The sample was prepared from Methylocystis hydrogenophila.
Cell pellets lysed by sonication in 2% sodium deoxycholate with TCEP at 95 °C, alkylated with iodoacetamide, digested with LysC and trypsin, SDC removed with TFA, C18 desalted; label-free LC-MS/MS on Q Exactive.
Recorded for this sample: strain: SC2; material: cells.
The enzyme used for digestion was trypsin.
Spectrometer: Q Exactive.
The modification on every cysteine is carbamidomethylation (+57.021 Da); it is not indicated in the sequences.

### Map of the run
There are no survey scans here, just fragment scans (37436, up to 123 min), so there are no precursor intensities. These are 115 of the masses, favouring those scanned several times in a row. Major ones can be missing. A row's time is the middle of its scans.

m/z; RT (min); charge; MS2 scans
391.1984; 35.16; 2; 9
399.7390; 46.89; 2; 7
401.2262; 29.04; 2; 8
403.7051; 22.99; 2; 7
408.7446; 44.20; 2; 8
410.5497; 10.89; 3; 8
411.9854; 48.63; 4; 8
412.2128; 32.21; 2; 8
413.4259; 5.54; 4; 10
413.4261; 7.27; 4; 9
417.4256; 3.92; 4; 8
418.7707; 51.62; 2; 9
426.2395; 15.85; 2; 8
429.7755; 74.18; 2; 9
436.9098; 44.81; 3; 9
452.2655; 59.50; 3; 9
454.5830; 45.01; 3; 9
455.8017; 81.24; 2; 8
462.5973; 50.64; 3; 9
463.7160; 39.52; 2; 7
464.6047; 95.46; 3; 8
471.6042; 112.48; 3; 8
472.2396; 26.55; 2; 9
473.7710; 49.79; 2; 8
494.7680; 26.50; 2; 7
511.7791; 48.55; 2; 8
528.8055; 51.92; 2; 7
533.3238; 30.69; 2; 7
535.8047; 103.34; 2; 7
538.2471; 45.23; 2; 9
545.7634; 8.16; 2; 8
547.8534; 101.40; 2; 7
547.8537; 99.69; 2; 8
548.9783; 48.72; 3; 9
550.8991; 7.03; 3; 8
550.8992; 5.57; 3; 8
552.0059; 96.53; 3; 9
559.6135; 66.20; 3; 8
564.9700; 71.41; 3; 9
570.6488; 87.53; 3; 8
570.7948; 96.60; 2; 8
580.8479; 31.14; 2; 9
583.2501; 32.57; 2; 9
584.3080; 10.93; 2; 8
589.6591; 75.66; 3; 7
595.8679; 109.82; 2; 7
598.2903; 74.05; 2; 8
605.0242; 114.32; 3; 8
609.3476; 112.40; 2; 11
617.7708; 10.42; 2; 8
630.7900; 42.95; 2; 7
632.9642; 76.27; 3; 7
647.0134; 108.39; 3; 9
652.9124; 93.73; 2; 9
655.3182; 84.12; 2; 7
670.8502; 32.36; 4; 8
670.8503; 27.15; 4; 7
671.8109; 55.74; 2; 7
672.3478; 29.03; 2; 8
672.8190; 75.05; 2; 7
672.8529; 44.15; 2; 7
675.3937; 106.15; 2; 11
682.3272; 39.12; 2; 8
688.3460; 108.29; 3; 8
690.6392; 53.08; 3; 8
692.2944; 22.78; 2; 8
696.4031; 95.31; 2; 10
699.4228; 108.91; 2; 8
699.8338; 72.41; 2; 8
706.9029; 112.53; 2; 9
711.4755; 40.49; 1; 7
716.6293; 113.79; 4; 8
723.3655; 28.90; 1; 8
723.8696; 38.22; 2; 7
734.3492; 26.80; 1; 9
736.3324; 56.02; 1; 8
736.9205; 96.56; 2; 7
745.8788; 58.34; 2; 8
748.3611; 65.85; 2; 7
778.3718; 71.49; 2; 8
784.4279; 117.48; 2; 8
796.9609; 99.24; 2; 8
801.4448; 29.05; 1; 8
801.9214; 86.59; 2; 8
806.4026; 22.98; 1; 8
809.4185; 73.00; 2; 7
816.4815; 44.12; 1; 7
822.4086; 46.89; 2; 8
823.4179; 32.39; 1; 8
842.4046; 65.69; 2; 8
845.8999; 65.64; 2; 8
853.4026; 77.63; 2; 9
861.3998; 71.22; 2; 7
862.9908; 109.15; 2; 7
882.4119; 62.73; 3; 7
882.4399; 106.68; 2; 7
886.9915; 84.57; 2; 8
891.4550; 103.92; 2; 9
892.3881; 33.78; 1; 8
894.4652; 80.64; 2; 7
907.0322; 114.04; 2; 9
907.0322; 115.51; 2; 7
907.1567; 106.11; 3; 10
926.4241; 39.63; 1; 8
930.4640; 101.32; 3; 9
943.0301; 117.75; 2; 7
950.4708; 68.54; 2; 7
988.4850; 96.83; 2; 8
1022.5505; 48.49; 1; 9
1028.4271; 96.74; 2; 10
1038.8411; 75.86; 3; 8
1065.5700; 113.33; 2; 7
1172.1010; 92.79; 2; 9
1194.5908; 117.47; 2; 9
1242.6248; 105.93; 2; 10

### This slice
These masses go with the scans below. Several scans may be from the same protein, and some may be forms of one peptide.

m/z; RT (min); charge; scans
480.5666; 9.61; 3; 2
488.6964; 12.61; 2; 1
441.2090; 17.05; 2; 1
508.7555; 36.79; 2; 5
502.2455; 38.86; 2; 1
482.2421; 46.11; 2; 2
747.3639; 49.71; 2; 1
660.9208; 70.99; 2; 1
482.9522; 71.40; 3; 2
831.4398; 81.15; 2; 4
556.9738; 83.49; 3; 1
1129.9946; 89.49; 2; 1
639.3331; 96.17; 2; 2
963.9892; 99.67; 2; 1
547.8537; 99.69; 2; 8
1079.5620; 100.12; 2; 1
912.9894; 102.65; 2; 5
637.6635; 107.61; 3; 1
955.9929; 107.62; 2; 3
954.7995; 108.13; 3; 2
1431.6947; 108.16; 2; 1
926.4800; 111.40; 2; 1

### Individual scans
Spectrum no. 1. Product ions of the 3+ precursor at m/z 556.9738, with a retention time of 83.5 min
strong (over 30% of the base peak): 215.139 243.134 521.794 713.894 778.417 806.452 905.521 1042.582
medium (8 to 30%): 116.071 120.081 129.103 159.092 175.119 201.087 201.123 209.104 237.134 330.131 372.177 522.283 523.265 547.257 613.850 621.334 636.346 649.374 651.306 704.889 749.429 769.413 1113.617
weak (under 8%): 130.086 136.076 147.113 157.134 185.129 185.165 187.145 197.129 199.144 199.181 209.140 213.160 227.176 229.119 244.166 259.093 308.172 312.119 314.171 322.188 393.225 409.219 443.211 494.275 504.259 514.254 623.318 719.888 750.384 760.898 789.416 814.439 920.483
Shortlist:
* IEEALAHVGLLNFSR - 99%
Ion assignments:
y7	806.452
a2	215.139
y8	905.521
y13²⁺	713.894
b2	243.134
y14²⁺	778.417
y9²⁺	521.794
y9	1042.582
immonium F	120.081
y13-H2O²⁺	704.889
y12²⁺	649.374
y10	1113.617
y4	523.265
y14-H2O²⁺	769.413
y5	636.346
y1	175.119
int EA	201.087
b3	372.177
y11²⁺	613.850
int AH	209.104
int EEA	330.131
int HV	237.134
y6	749.429
b4	443.211
y3	409.219
int EEA-H2O	312.119
int EAL	314.171
int AL	185.129
int HV-CO	209.140
int LL-CO	199.181
int LAH	322.188
int EE	259.093
int AL-CO	157.134
int ALAH	393.225
int LL	227.176
int AHV	308.172
b9	920.483

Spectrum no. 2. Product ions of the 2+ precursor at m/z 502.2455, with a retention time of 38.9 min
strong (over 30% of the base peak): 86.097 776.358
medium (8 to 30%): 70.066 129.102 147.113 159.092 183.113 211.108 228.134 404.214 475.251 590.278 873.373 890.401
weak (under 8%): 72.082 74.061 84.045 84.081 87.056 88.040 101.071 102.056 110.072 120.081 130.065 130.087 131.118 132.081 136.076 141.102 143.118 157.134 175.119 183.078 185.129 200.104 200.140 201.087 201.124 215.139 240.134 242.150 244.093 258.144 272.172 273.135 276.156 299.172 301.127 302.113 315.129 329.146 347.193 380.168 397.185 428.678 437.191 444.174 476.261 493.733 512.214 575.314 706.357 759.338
Shortlist: no peptide assigned

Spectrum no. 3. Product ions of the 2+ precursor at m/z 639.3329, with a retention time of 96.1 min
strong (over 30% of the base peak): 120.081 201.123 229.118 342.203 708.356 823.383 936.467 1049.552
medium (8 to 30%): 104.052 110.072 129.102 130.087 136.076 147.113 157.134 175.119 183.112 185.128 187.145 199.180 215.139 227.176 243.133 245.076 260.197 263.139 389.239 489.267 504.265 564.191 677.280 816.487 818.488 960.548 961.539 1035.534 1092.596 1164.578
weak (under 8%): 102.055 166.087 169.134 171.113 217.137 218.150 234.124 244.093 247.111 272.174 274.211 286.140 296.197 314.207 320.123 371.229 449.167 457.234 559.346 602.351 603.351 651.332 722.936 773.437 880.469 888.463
Shortlist:
* LDILDGFDEIK - 99%
Ion assignments:
y7	823.383
y8	936.467
b2	229.118
y6	708.356
b3	342.203
a2	201.123
immonium F	120.081
y9	1049.552
y10	1164.578
int EI-CO	215.139
int IL-CO	199.180
int EI	243.133
y1	147.113
y2	260.197
y1-H2O	129.102
y3	389.239
y4	504.265
y1-NH3	130.087
int IL	227.176
int DE	245.076
y3-H2O	371.229
a3	314.207
int LDG	286.140
int GFDE	449.167
immonium E	102.055
y5	651.332
int DGF	320.123

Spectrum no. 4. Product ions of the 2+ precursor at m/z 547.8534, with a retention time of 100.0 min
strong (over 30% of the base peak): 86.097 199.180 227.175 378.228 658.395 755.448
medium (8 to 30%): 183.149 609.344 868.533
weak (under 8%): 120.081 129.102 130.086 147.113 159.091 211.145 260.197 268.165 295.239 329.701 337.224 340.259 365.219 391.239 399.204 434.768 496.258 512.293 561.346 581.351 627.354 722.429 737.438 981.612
Shortlist:
* LLLPPGLMLK - 99%
Ion assignments:
y7	755.448
b2	227.175
a2	199.180
immonium L/I	86.097
y7²⁺	378.228
y6	658.395
y8	868.533
int PPGLML	609.344
int LP-CO	183.149
int LP	211.145
int PPGLM	496.258
y6²⁺	329.701
b3	340.259
y5	561.346
int LPPG	365.219
y1	147.113
int PGLM	399.204
int PGLML	512.293
int PGL	268.165
y3	391.239
y1-H2O	129.102
y8²⁺	434.768
y9	981.612
y2	260.197
y1-NH3	130.086

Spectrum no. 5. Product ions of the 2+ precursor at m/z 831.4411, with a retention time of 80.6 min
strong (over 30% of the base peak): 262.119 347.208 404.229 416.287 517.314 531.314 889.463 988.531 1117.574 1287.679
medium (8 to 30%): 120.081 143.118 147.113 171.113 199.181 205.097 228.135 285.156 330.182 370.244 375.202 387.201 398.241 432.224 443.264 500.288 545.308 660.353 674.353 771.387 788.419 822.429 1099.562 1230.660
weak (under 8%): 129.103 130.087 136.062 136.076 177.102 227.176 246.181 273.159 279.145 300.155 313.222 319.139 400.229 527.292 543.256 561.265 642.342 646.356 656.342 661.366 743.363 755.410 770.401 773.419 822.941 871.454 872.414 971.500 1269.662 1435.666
Shortlist:
* FGGLGIEVTQEDGLVK - 99%
Ion assignments:
y10	1117.574
b3	262.119
y8	889.463
y12	1287.679
y9	988.531
y4	416.287
a4	347.208
y5	531.314
a6	517.314
a5	404.229
b5	432.224
y11	1230.660
y6	660.353
immonium F	120.081
b2	205.097
y10-H2O	1099.562
int GL-CO	143.118
y7	788.419
int GGLG	285.156
int GGL	228.135
y1	147.113
b6	545.308
int GL	171.113
y7-NH3	771.387
b4	375.202
b7	674.353
prec-H2O²⁺	822.429
y2	246.181
y1-NH3	130.087
a7	646.356
b7-H2O	656.342
y6-H2O	642.342
y1-H2O	129.103
int GIE	300.155
b6-H2O	527.292
y12-H2O	1269.662
b8	773.419
y8-H2O	871.454
y9-NH3	971.500
b8-H2O	755.410
y7-H2O	770.401
a2	177.102

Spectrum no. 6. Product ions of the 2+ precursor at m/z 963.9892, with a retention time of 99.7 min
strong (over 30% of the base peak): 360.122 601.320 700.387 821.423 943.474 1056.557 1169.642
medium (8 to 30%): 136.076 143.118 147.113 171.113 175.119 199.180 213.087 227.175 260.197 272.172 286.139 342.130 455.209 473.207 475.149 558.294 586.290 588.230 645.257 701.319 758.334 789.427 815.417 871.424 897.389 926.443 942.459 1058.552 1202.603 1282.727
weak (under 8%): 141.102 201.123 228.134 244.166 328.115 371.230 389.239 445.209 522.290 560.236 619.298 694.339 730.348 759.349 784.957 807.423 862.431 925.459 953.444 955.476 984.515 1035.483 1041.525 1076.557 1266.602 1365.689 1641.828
Shortlist:
* GIDPDM(ox)IILQDVPDELK - 99%
Ion assignments:
y5	601.320
y9	1056.557
y10	1169.642
y14²⁺	821.423
y8	943.474
int PDM(ox)	360.122
y6	700.387
int PDM(ox)I	473.207
y7	815.417
int PDM(ox)II	586.290
y11	1282.727
y8-NH3	926.443
b7	758.334
a2	143.118
y14-CH4SO²⁺	789.427
int PDE	342.130
int DP	213.087
int II-CO	199.180
int II	227.175
y2	260.197
int DPDM(ox)	475.149
b8	871.424
b3	286.139
b6	645.257
y1	147.113
b2	171.113
y8-H2O	925.459
int DPD	328.115
b7-CH4SO	694.339
y3	389.239
y3-H2O	371.230
b8-CH4SO	807.423
prec-NH3²⁺	955.476
b9	984.515
y14	1641.828
a7	730.348

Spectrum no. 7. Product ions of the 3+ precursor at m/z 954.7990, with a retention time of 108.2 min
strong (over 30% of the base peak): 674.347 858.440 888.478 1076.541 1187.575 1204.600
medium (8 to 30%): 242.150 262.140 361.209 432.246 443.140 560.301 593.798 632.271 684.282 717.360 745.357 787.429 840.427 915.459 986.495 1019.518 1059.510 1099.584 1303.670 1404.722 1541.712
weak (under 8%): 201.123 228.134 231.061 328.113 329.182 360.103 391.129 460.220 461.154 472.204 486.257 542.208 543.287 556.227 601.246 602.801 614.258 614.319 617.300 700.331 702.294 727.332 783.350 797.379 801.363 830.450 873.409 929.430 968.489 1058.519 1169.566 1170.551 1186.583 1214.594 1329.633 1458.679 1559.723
Shortlist:
* AGIMSGDLIGAIDDETVQGMTLNQAVDK - 99%
Ion assignments:
y10	1076.541
y11	1204.600
y8	888.478
y6	674.347
y11-NH3	1187.575
b9	858.440
y7	787.429
y2	262.140
b8	745.357
b11	986.495
y9	1019.518
b3	242.150
y4	432.246
b16-H2O	1541.712
y12	1303.670
b12	1099.584
y3	361.209
b7	632.271
y11-H2O²⁺	593.798
b9-H2O	840.427
y5	560.301
a8	717.360
b10	915.459
y13	1404.722
y20²⁺	1059.510
y16-H2O²⁺	873.409
b11-H2O	968.489
y11-H2O	1186.583
y10-H2O	1058.519
b16	1559.723
b15	1458.679
int DDET	461.154
b7-H2O	614.258
int TVQ	329.182
int DDE	360.103
y11²⁺	602.801
int TV	201.123
int VQ	228.134
b14	1329.633
b5	460.220
int DD	231.061
int MSGD	391.129

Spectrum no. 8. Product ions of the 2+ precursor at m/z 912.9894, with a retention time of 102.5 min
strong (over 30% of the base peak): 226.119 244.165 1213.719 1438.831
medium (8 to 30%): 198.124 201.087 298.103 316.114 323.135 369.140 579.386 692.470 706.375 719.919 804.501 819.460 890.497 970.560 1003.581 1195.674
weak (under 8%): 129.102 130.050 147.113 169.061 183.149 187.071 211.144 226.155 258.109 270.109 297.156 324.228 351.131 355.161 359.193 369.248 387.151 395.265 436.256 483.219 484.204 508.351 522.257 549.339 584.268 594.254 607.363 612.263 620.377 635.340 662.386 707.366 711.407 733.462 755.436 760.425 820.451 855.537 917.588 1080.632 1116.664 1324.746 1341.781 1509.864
Shortlist:
* EGEAPQPLLALAIYDPK - 99%
Ion assignments:
y11	1213.719
int PQ	226.119
y2	244.165
y13	1438.831
b3	316.114
b3-H2O	298.103
y8	890.497
int PLLALA	579.386
y9	1003.581
y6	706.375
int EA	201.087
int PQ-CO	198.124
b4-H2O	369.140
y13²⁺	719.919
y7	819.460
b4	387.151
b6	612.263
int PQPL	436.256
y4	522.257
b2-H2O	169.061
y11²⁺	607.363
y5	635.340
b2	187.071
int PLLA	395.265
int PQPLLA	620.377
int PLLAL	508.351
y13-NH3²⁺	711.407
y12	1341.781
int PQPLL	549.339
y10	1116.664
int PLL	324.228
y3	359.193
y2-H2O	226.155
y12-NH3	1324.746
int APQ	297.156
int GEA	258.109
y12-H2O²⁺	662.386
b5	484.204
int PL	211.144
y14²⁺	755.436
y1-H2O	129.102
int LALA	369.248
b6-H2O	594.254
int GEAP	355.161
a6	584.268
int PL-CO	183.149
y1	147.113
y14	1509.864

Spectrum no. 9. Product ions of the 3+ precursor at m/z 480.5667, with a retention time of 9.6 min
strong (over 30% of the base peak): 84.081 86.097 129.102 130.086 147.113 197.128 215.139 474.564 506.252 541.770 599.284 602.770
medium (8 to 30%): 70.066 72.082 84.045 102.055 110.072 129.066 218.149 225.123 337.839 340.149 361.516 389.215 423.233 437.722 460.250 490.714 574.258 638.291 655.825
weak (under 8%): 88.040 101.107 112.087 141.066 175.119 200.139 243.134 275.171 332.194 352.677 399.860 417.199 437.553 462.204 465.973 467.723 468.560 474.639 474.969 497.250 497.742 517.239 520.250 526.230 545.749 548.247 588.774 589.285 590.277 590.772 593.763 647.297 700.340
Shortlist:
* ELDAHREEAGGGAK - 99%
Ion assignments:
y12²⁺	599.284
prec-H2O³⁺	474.564
a2	215.139
immonium K-NH3	84.081
y1-H2O	129.102
y11²⁺	541.770
y1	147.113
y1-NH3	130.086
b12-H2O²⁺	602.770
y10²⁺	506.252
immonium L/I	86.097
immonium H	110.072
y9²⁺	437.722
a1	102.055
immonium E-H2O	84.045
b11-H2O²⁺	574.258
b2-H2O	225.123
y11³⁺	361.516
y13²⁺	655.825
b3-H2O	340.149
y6	460.250
y5	389.215
y2	218.149
int AG	129.066
b13-H2O²⁺	638.291
y12-NH3²⁺	590.772
b13²⁺	647.297
y12-H2O²⁺	590.277
b7-H2O²⁺	417.199
y13³⁺	437.553
y12³⁺	399.860
b9-H2O²⁺	517.239
b6-H2O²⁺	352.677
immonium D	88.040
b10-H2O²⁺	545.749
y10-NH3²⁺	497.742
immonium R-NH3	112.087
b2	243.134
b5-H2O	548.247
y4	332.194
y3	275.171
y10-H2O²⁺	497.250
y2-H2O	200.139
immonium K	101.107

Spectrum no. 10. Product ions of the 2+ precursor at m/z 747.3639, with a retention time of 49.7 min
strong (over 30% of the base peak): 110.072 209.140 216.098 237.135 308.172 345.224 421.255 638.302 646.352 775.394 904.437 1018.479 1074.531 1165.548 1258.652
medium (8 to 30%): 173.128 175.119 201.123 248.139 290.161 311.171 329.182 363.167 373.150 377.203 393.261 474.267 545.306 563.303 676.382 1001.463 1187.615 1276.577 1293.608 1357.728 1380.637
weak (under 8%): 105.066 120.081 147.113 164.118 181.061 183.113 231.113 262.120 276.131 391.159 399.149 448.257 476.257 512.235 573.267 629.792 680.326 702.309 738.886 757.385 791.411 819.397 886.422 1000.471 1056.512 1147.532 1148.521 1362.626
Shortlist:
* ISQFNEETAEGLR - 99%
Ion assignments:
y10	1165.548
y9	1018.479
y7	775.394
y6	646.352
y8	904.437
y11-H2O²⁺	638.302
int SQ	216.098
y3	345.224
b3-H2O	311.171
y5	545.306
y1	175.119
y12	1380.637
y4	474.267
b3	329.182
a2	173.128
y11	1293.608
int SQF	363.167
y11-NH3	1276.577
b2	201.123
int FNE-H2O	373.150
y8-H2O	886.422
b2-H2O	183.113
y10-NH3	1148.521
immonium F	120.081
b5-NH3	573.267
y7-H2O	757.385
b6-NH3	702.309
int FNE	391.159
int FN	262.120
y10-H2O	1147.532
y9-H2O	1000.471
y12-H2O	1362.626

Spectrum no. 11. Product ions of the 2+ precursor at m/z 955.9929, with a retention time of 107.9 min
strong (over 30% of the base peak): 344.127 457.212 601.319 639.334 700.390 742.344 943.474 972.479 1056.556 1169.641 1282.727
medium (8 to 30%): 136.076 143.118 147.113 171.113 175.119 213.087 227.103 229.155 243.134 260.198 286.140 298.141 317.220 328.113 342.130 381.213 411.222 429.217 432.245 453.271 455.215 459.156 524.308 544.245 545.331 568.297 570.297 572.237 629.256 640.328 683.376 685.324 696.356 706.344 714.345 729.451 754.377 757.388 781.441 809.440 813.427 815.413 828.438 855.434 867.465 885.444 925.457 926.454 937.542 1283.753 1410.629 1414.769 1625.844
Compared with scan 6, the neutral mass is about 15.99 Da lighter. Recurring here: that scan's y2, y5, y6, y7, y8, y9, y10 and y11. Moved by the same mass, divided by the ion's charge: that scan's b6 to 629.256, b7 to 742.344, b8 to 855.434, y14 to 1625.844, y14²⁺ to 813.427.
Shortlist:
* GIDPDMIILQDVPDELK - 99%
Ion assignments:
y5	601.319
y10	1169.641
y9	1056.556
int PDM	344.127
b7	742.344
y8	943.474
y6	700.390
y11	1282.727
int PDMI	457.212
b6	629.256
int DP	213.087
y7	815.413
a2	143.118
int DPD	328.113
y8-NH3	926.454
int PDMII	570.297
b8	855.434
y14	1625.844
y1	147.113
b2	171.113
int DPDM	459.156
int PDEL	455.215
b3	286.140
y14²⁺	813.427
int EL	243.134
int PDE	342.130
int PDMIIL	683.376
a7	714.345
y2	260.198
y8-H2O	925.457

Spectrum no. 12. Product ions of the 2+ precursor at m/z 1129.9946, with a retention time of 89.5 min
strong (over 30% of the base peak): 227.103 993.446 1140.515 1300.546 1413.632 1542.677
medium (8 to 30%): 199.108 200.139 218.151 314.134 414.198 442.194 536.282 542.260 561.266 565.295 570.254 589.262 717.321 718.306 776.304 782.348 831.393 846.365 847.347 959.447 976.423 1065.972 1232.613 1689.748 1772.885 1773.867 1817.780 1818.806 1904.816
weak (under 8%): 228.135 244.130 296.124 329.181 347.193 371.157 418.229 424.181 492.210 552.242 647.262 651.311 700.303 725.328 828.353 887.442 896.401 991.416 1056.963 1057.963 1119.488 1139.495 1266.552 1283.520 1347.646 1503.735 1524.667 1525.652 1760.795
Shortlist:
* GAPESGAFEICFPNGCFAEAK - 99%
Ion assignments:
y9	993.446
y11	1300.546
y12	1413.632
y10	1140.515
int PE	227.103
y13	1542.677
y14	1689.748
y19²⁺	1065.972
int PES	314.134
b5	442.194
y7	782.348
b9	846.365
int PESGAF	589.262
b7	570.254
y2	218.151
a5	414.198
b10	959.447
y16	1817.780
y2-H2O	200.139
b8	717.321
y17	1904.816
a7	542.260
y5	565.295
int PE-CO	199.108
y9-NH3	976.423
y3-H2O	329.181
b7-H2O	552.242
y11-NH3	1283.520
y15	1760.795
y3	347.193
y4	418.229
y8	896.401
b9-H2O	828.353
y13-H2O	1524.667
int PES-H2O	296.124
b12	1266.552
b11	1119.488
y6	725.328
int PESG	371.157
y13-NH3	1525.652
int PNGCFA	647.262
b5-H2O	424.181
y19-H2O²⁺	1056.963

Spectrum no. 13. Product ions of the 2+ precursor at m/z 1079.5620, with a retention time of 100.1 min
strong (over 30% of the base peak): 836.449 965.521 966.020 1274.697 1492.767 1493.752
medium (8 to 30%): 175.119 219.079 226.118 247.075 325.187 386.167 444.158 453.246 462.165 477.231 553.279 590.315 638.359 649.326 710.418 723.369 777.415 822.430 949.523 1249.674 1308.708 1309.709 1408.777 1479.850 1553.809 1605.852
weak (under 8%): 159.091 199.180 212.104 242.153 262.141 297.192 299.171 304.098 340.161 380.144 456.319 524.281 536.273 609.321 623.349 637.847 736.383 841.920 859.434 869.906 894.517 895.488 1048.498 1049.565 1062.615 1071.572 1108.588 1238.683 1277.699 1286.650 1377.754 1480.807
Shortlist:
* NNPGGLLDQSIQVVNSFIDK - 99%
Ion assignments:
y18²⁺ M+1	966.020
y13	1492.767
y18²⁺	965.521
y6	723.369
int PGGL	325.187
y14	1605.852
y11	1249.674
y7	822.430
b6	553.279
b7-NH3	649.326
y5	609.321
int PGG	212.104
y9	1049.565
y2	262.141

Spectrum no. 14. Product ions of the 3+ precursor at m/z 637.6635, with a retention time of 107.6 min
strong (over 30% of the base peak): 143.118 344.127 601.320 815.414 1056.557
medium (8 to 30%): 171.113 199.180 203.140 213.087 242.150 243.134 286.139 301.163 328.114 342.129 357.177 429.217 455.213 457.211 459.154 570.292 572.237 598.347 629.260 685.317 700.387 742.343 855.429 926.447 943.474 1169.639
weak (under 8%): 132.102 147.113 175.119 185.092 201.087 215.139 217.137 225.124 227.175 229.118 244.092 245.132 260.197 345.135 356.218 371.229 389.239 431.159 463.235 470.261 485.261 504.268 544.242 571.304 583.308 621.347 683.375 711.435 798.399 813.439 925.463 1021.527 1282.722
Same neutral mass as scan 11, at another charge and at about the same time. Recurring here: that scan's y2, y5, y6, y7, y8, y9, y10 and y11.
Shortlist:
* GIDPDMIILQDVPDELK - 99%
Ion assignments:
y5	601.320
a2	143.118
y7	815.414
y9	1056.557
int PDM	344.127
b7	742.343
int DP	213.087
b2	171.113
y8-NH3	926.447
int PDMI	457.211
y6	700.387
int DPD	328.114
int PDE	342.129
y8	943.474
int DPDM	459.154
y10	1169.639
b6	629.260
int PDEL	455.213
int PDMII	570.292
b8	855.429
b3	286.139
y5²⁺	301.163
int LQ	242.150
int LQD	357.177
int EL	243.134
int II-CO	199.180
y3	389.239
y8-H2O	925.463
y2	260.197
int QD	244.092
y3-H2O	371.229
int II	227.175
y1	147.113
y8-H2O²⁺	463.235
int DP-CO	185.092
int EL-CO	215.139
y11	1282.722
y4	504.268
int MI-CO	217.137
y5-H2O	583.308
int ID	229.118
int PDMIIL	683.375
int EL-H2O	225.124
int ILQD	470.261
int MI	245.132

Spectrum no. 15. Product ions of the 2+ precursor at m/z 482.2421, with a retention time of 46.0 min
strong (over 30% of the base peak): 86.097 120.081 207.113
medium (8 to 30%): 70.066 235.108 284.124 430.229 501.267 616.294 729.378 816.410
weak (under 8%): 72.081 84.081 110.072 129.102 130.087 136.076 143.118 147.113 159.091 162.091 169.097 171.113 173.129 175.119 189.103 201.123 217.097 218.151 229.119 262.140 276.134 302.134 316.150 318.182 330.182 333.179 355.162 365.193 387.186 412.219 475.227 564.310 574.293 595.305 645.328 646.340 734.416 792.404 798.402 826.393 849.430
Shortlist:
* FSIDKGAPE - 98%
Ion assignments:
immonium F	120.081
immonium L/I	86.097
a2	207.113
y6	616.294
y7	729.378
y5	501.267
b2	235.108
immonium P	70.066
int SI-CO	173.129
b2-H2O	217.097
int SI	201.123
b5-NH3	574.293
int ID	229.119
immonium K-NH3	84.081
b3-H2O	330.182
y4-H2O	355.162
y3	316.150
y7²⁺	365.193
int AP	169.097

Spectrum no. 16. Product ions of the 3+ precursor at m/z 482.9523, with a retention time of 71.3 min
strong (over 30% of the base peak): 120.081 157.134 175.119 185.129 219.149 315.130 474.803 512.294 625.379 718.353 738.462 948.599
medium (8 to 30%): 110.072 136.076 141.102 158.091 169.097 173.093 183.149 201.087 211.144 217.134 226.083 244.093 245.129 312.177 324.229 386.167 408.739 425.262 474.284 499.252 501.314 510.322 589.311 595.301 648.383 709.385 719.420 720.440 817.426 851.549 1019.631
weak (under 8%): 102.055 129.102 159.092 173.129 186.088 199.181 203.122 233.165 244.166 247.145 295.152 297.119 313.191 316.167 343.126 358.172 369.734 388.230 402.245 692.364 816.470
Shortlist:
* IAENAPLILSLHR - 99%
Ion assignments:
y8	948.599
y5	625.379
y4	512.294
y6	738.462
a2	157.134
y8²⁺	474.803
y1	175.119
b2	185.129
int AEN	315.130
int PL	211.144
int PL-CO	183.149
y7	851.549
int AENA	386.167
int EN	244.093
b5	499.252
int AE	201.087
immonium H	110.072
y2	312.177
int AP	169.097
y3	425.262
int EN-H2O	226.083
y9	1019.631
y9-H2O²⁺	501.314
int PLI	324.229
int AE-CO	173.093
b7	709.385
y1-NH3	158.091
y9²⁺	510.322
int AP-CO	141.102
int NA	186.088
immonium E	102.055
int AEN-H2O	297.119
y5²⁺	313.191
b7-NH3	692.364
y6²⁺	369.734
y2-NH3	295.152

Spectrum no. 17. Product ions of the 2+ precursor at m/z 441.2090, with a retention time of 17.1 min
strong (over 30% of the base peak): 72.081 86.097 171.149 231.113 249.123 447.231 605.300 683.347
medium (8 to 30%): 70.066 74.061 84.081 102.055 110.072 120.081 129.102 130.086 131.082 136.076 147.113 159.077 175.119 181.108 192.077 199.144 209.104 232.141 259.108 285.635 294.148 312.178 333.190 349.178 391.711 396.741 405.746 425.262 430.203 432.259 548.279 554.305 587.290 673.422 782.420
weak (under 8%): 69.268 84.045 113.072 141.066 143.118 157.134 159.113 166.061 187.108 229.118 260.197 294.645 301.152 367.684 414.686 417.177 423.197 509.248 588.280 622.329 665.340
Shortlist:
* EFGTNTGR - 99%
Ion assignments:
y6	605.300
a2	249.123
y4	447.231
immonium F	120.081
y1	175.119
b2-H2O	259.108
y3	333.190
y6-H2O²⁺	294.148
y2	232.141
a1	102.055
y4-NH3	430.203
y6-H2O	587.290
y5	548.279
immonium T	74.061
immonium E-H2O	84.045
y7-H2O²⁺	367.684
b4-H2O	417.177
Apparently also in the isolation window: VVEEIHR (2+, m/z 441.24): b2 199.144, y2 312.178, y3 425.262, y4 554.305, y5 683.347, y6 782.420

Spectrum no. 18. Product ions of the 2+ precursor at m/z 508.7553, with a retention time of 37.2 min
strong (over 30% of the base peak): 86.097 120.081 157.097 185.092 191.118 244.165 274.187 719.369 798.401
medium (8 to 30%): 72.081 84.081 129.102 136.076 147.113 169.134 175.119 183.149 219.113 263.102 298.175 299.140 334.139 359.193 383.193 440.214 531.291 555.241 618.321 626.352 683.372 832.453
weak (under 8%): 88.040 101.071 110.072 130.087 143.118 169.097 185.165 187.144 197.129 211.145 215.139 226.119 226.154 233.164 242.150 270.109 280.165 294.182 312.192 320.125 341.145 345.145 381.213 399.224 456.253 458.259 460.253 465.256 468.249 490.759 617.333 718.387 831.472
Shortlist:
* AFDGPAVDPK - 99%
Ion assignments:
a2	191.118
immonium F	120.081
y2	244.165
y8	798.401
b2	219.113
y7	683.372
int PAVD	383.193
y6	626.352
y1	147.113
y1-H2O	129.102
immonium V	72.081
int FD	263.102
immonium K-NH3	84.081
y3	359.193
b3	334.139
int DGPA	341.145
y2-H2O	226.154
immonium D	88.040
y1-NH3	130.087
int DGP	270.109
int FDG	320.125
int PA	169.097
y4	458.259
int GPA	226.119

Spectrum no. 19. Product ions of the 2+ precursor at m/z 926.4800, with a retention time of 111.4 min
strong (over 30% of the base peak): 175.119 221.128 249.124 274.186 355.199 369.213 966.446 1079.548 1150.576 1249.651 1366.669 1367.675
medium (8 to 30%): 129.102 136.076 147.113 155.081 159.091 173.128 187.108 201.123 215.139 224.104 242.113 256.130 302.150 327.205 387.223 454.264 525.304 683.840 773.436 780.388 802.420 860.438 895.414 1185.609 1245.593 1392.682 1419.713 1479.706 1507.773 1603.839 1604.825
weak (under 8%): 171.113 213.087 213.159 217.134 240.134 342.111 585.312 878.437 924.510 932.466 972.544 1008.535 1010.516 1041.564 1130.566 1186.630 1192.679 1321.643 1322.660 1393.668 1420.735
Shortlist:
* TFPSGLVALADYDLDVR - 98%
Ion assignments:
y10	1150.576
y2	274.186
y8	966.446
y11	1249.651
int PSGL	355.199
b2	249.124
y9	1079.548
a2	221.128
y1	175.119
y15²⁺	802.420
immonium Y	136.076
int PSGLV	454.264
int PSGLVA	525.304
y7	895.414
y6	780.388
y15	1603.839
int PSG	242.113
int PSG-H2O	224.104
b6-H2O	585.312

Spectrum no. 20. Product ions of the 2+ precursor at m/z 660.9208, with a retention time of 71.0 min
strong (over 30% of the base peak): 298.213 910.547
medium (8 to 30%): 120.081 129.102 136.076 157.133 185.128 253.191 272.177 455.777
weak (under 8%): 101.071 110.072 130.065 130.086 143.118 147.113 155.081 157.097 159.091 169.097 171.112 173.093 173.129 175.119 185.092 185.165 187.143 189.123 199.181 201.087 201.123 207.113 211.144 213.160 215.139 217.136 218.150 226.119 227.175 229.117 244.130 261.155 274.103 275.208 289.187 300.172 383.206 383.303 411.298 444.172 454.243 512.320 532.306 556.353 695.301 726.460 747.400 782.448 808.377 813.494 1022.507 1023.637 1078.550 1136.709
Shortlist:
* LALLPSGIVRPGK - 99%
Ion assignments:
y9	910.547
b3	298.213
b2	185.128
y9²⁺	455.777
y1-H2O	129.102
a2	157.133
y8	813.494
int LL-CO	199.181
a4	383.303
y10²⁺	512.320
y1	147.113
y10	1023.637
b4	411.298
int LL	227.175
int LP	211.144
y7	726.460
int PS-CO	157.097
int IV-CO	185.165
int GI	171.112
int GI-CO	143.118
y5	556.353
y1-NH3	130.086
int PG	155.081
y11	1136.709
int IV	213.160
int PS	185.092

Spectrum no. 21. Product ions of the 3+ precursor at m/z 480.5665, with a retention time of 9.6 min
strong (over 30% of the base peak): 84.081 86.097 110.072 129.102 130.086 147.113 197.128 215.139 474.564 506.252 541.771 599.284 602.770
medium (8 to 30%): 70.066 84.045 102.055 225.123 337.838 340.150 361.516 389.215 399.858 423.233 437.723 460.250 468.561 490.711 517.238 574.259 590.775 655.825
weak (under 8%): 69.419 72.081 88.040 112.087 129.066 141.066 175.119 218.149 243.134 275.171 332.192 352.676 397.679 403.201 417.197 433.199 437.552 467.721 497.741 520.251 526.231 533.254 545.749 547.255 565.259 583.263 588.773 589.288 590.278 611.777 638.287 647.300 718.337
Same precursor as scan 9 and at about the same time. The peaks in common include that scan's y9²⁺, y10²⁺, y11²⁺, y11³⁺, y12²⁺, y12³⁺, y13²⁺ and y13³⁺.
Shortlist:
* ELDAHREEAGGGAK - 99%
Ion assignments:
y12²⁺	599.284
a2	215.139
y1-H2O	129.102
immonium K-NH3	84.081
prec-H2O³⁺	474.564
y1	147.113
y1-NH3	130.086
y11²⁺	541.771
y10²⁺	506.252
immonium L/I	86.097
immonium H	110.072
b12-H2O²⁺	602.770
a1	102.055
y9²⁺	437.723
b11-H2O²⁺	574.259
immonium E-H2O	84.045
b2-H2O	225.123
b3-H2O	340.150
y11³⁺	361.516
y12³⁺	399.858
y13²⁺	655.825
y5	389.215
y6	460.250
y12-NH3²⁺	590.775
b9-H2O²⁺	517.238
immonium D	88.040
y12-H2O²⁺	590.278
b10-H2O²⁺	545.749
y2	218.149
int AG	129.066
y13³⁺	437.552
y7	589.288
y10-NH3²⁺	497.741
y4	332.192
b6-H2O²⁺	352.676
b7-H2O²⁺	417.197
b2	243.134
y3	275.171
b12²⁺	611.777
b13-H2O²⁺	638.287
b13²⁺	647.300
b11²⁺	583.263
y8	718.337
y11-NH3²⁺	533.254
immonium R-NH3	112.087

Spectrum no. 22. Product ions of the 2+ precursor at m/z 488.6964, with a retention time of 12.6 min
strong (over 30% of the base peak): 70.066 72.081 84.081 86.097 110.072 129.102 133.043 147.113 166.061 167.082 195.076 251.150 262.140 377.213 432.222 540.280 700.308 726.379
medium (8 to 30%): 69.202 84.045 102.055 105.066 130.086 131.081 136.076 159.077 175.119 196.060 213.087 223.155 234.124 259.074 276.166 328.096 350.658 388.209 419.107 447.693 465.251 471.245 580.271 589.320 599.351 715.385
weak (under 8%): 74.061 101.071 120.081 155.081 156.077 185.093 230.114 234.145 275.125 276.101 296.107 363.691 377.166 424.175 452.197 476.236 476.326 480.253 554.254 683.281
Shortlist:
* EM(ox)CYTTR - 99%
Ion assignments:
y5	700.308
y3	377.213
y4	540.280
immonium C(cam)	133.043
b2-H2O	259.074
y1	175.119
immonium E-H2O	84.045
y2	276.166
b3-H2O	419.107
a1	102.055
b2-CH4SO	213.087
immonium Y	136.076
y5²⁺	350.658
y5-NH3	683.281
immonium T	74.061
y6²⁺	424.175
Apparently also in the isolation window: LHHLVDDK (2+, m/z 488.76): y1 147.113, b2 251.150, y2 262.140, y3 377.166, b3 388.209, y4 476.236, y5 589.320, b6 715.385, y6 726.379

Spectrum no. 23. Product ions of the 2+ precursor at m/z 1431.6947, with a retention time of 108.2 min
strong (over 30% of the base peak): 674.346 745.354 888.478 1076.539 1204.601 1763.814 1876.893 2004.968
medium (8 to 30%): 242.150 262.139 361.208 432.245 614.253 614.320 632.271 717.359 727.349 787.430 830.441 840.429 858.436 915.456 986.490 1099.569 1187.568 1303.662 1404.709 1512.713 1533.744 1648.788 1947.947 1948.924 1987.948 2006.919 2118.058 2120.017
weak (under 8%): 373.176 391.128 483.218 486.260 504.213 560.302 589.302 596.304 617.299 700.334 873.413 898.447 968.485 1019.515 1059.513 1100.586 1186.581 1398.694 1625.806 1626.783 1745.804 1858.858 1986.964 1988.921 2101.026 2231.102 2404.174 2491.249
The same neutral mass as scan 7, in a different charge state and at about the same time. Recurring here: scan 7's y7, y8, y9, y10, y11, y12, y13 and y20²⁺.
Shortlist:
* AGIMSGDLIGAIDDETVQGMTLNQAVDK - 99%
Ion assignments:
y19	2004.968
y16	1763.814
b8	745.354
y10	1076.539
y17	1876.893
y11	1204.601
y8	888.478
y6	674.346
b9	858.436
b7	632.271
y20	2118.058
y11-NH3	1187.568
y13	1404.709
y18	1947.947
b11	986.490
b8-H2O	727.349
y12	1303.662
y7	787.430
a8	717.359
y15	1648.788
y4	432.245
y2	262.139
b3	242.150
y14	1533.744
a9	830.441
b7-H2O	614.253
y3	361.208
b10	915.456
b9-H2O	840.429
b12	1099.569
y19-NH3	1987.948
y5	560.302
y9	1019.515
int MSGD	391.128
y21	2231.102
y16-H2O²⁺	873.413
y19-H2O	1986.964
b11-H2O	968.485
y20²⁺	1059.513
y16-H2O	1745.804
y17-H2O	1858.858
y20-NH3	2101.026
y11-H2O	1186.581

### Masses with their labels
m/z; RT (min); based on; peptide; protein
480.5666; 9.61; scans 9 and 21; ELDAHREEAGGGAK; a variant or close relative of purA
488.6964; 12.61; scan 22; EM(ox)CYTTR; Invasion associated locus B family protein (A0A3G8M9Y1)
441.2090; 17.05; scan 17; EFGTNTGR; purA
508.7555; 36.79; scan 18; AFDGPAVDPK; Invasion associated locus B family protein (A0A3G8M9Y1)
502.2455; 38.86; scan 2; unassigned; -
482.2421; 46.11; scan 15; FSIDKGAPE; Invasion associated locus B family protein (A0A3G8M9Y1)
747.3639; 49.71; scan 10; ISQFNEETAEGLR; S41 family peptidase (A0ABX6EJF9)
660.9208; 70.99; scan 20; LALLPSGIVRPGK; purA
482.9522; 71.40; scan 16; IAENAPLILSLHR; purA
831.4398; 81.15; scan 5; FGGLGIEVTQEDGLVK; S41 family peptidase (A0ABX6EJF9)
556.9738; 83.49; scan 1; IEEALAHVGLLNFSR; ABC transporter ATP-binding protein (A0A3G8M1G3)
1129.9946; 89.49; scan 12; GAPESGAFEICFPNGCFAEAK; Invasion associated locus B family protein (A0A3G8M9Y1)
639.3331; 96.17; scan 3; LDILDGFDEIK; purA
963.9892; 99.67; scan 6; GIDPDM(ox)IILQDVPDELK; S41 family peptidase (A0ABX6EJF9)
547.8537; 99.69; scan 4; LLLPPGLMLK; Invasion associated locus B family protein (A0A3G8M9Y1)
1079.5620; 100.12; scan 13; NNPGGLLDQSIQVVNSFIDK; S41 family peptidase (A0ABX6EJF9)
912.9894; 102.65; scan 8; EGEAPQPLLALAIYDPK; Invasion associated locus B family protein (A0A3G8M9Y1)
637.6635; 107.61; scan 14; GIDPDMIILQDVPDELK; S41 family peptidase (A0ABX6EJF9)
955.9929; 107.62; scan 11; GIDPDMIILQDVPDELK; S41 family peptidase (A0ABX6EJF9)
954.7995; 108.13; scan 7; AGIMSGDLIGAIDDETVQGMTLNQAVDK; S41 family peptidase (A0ABX6EJF9)
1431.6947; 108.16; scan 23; AGIMSGDLIGAIDDETVQGMTLNQAVDK; S41 family peptidase (A0ABX6EJF9)
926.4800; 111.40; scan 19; TFPSGLVALADYDLDVR; ABC transporter ATP-binding protein (A0A3G8M1G3)

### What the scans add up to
- Scans 1 and 19: 2 peptides of ABC transporter ATP-binding protein (EHO51_03065, A0A3G8M1G3, Methylocystis rosea). These scans cover residues 25-41 and 122-136 of its 264 residues.
- Scans 3, 9, 16, 17, 20 and 21: 5 peptides of Adenylosuccinate synthetase (purA, A0ABX6EM86, Methylocystis rosea) or of its close relatives.
- Scans 4, 8, 12, 15, 18 and 22: 6 peptides of Invasion associated locus B family protein (EHO51_13670, A0A3G8M9Y1, Methylocystis rosea). These scans cover residues 69-75, 83-99, 108-117, 122-147 and 186-195 of its 236 residues.
- Scans 5, 6, 7, 10, 11, 13, 14 and 23: 5 peptides of S41 family peptidase (F7D13_08570, A0ABX6EJF9, Methylocystis rosea). These scans cover residues 102-117, 130-157, 207-219, 243-262 and 363-379 of its 454 residues.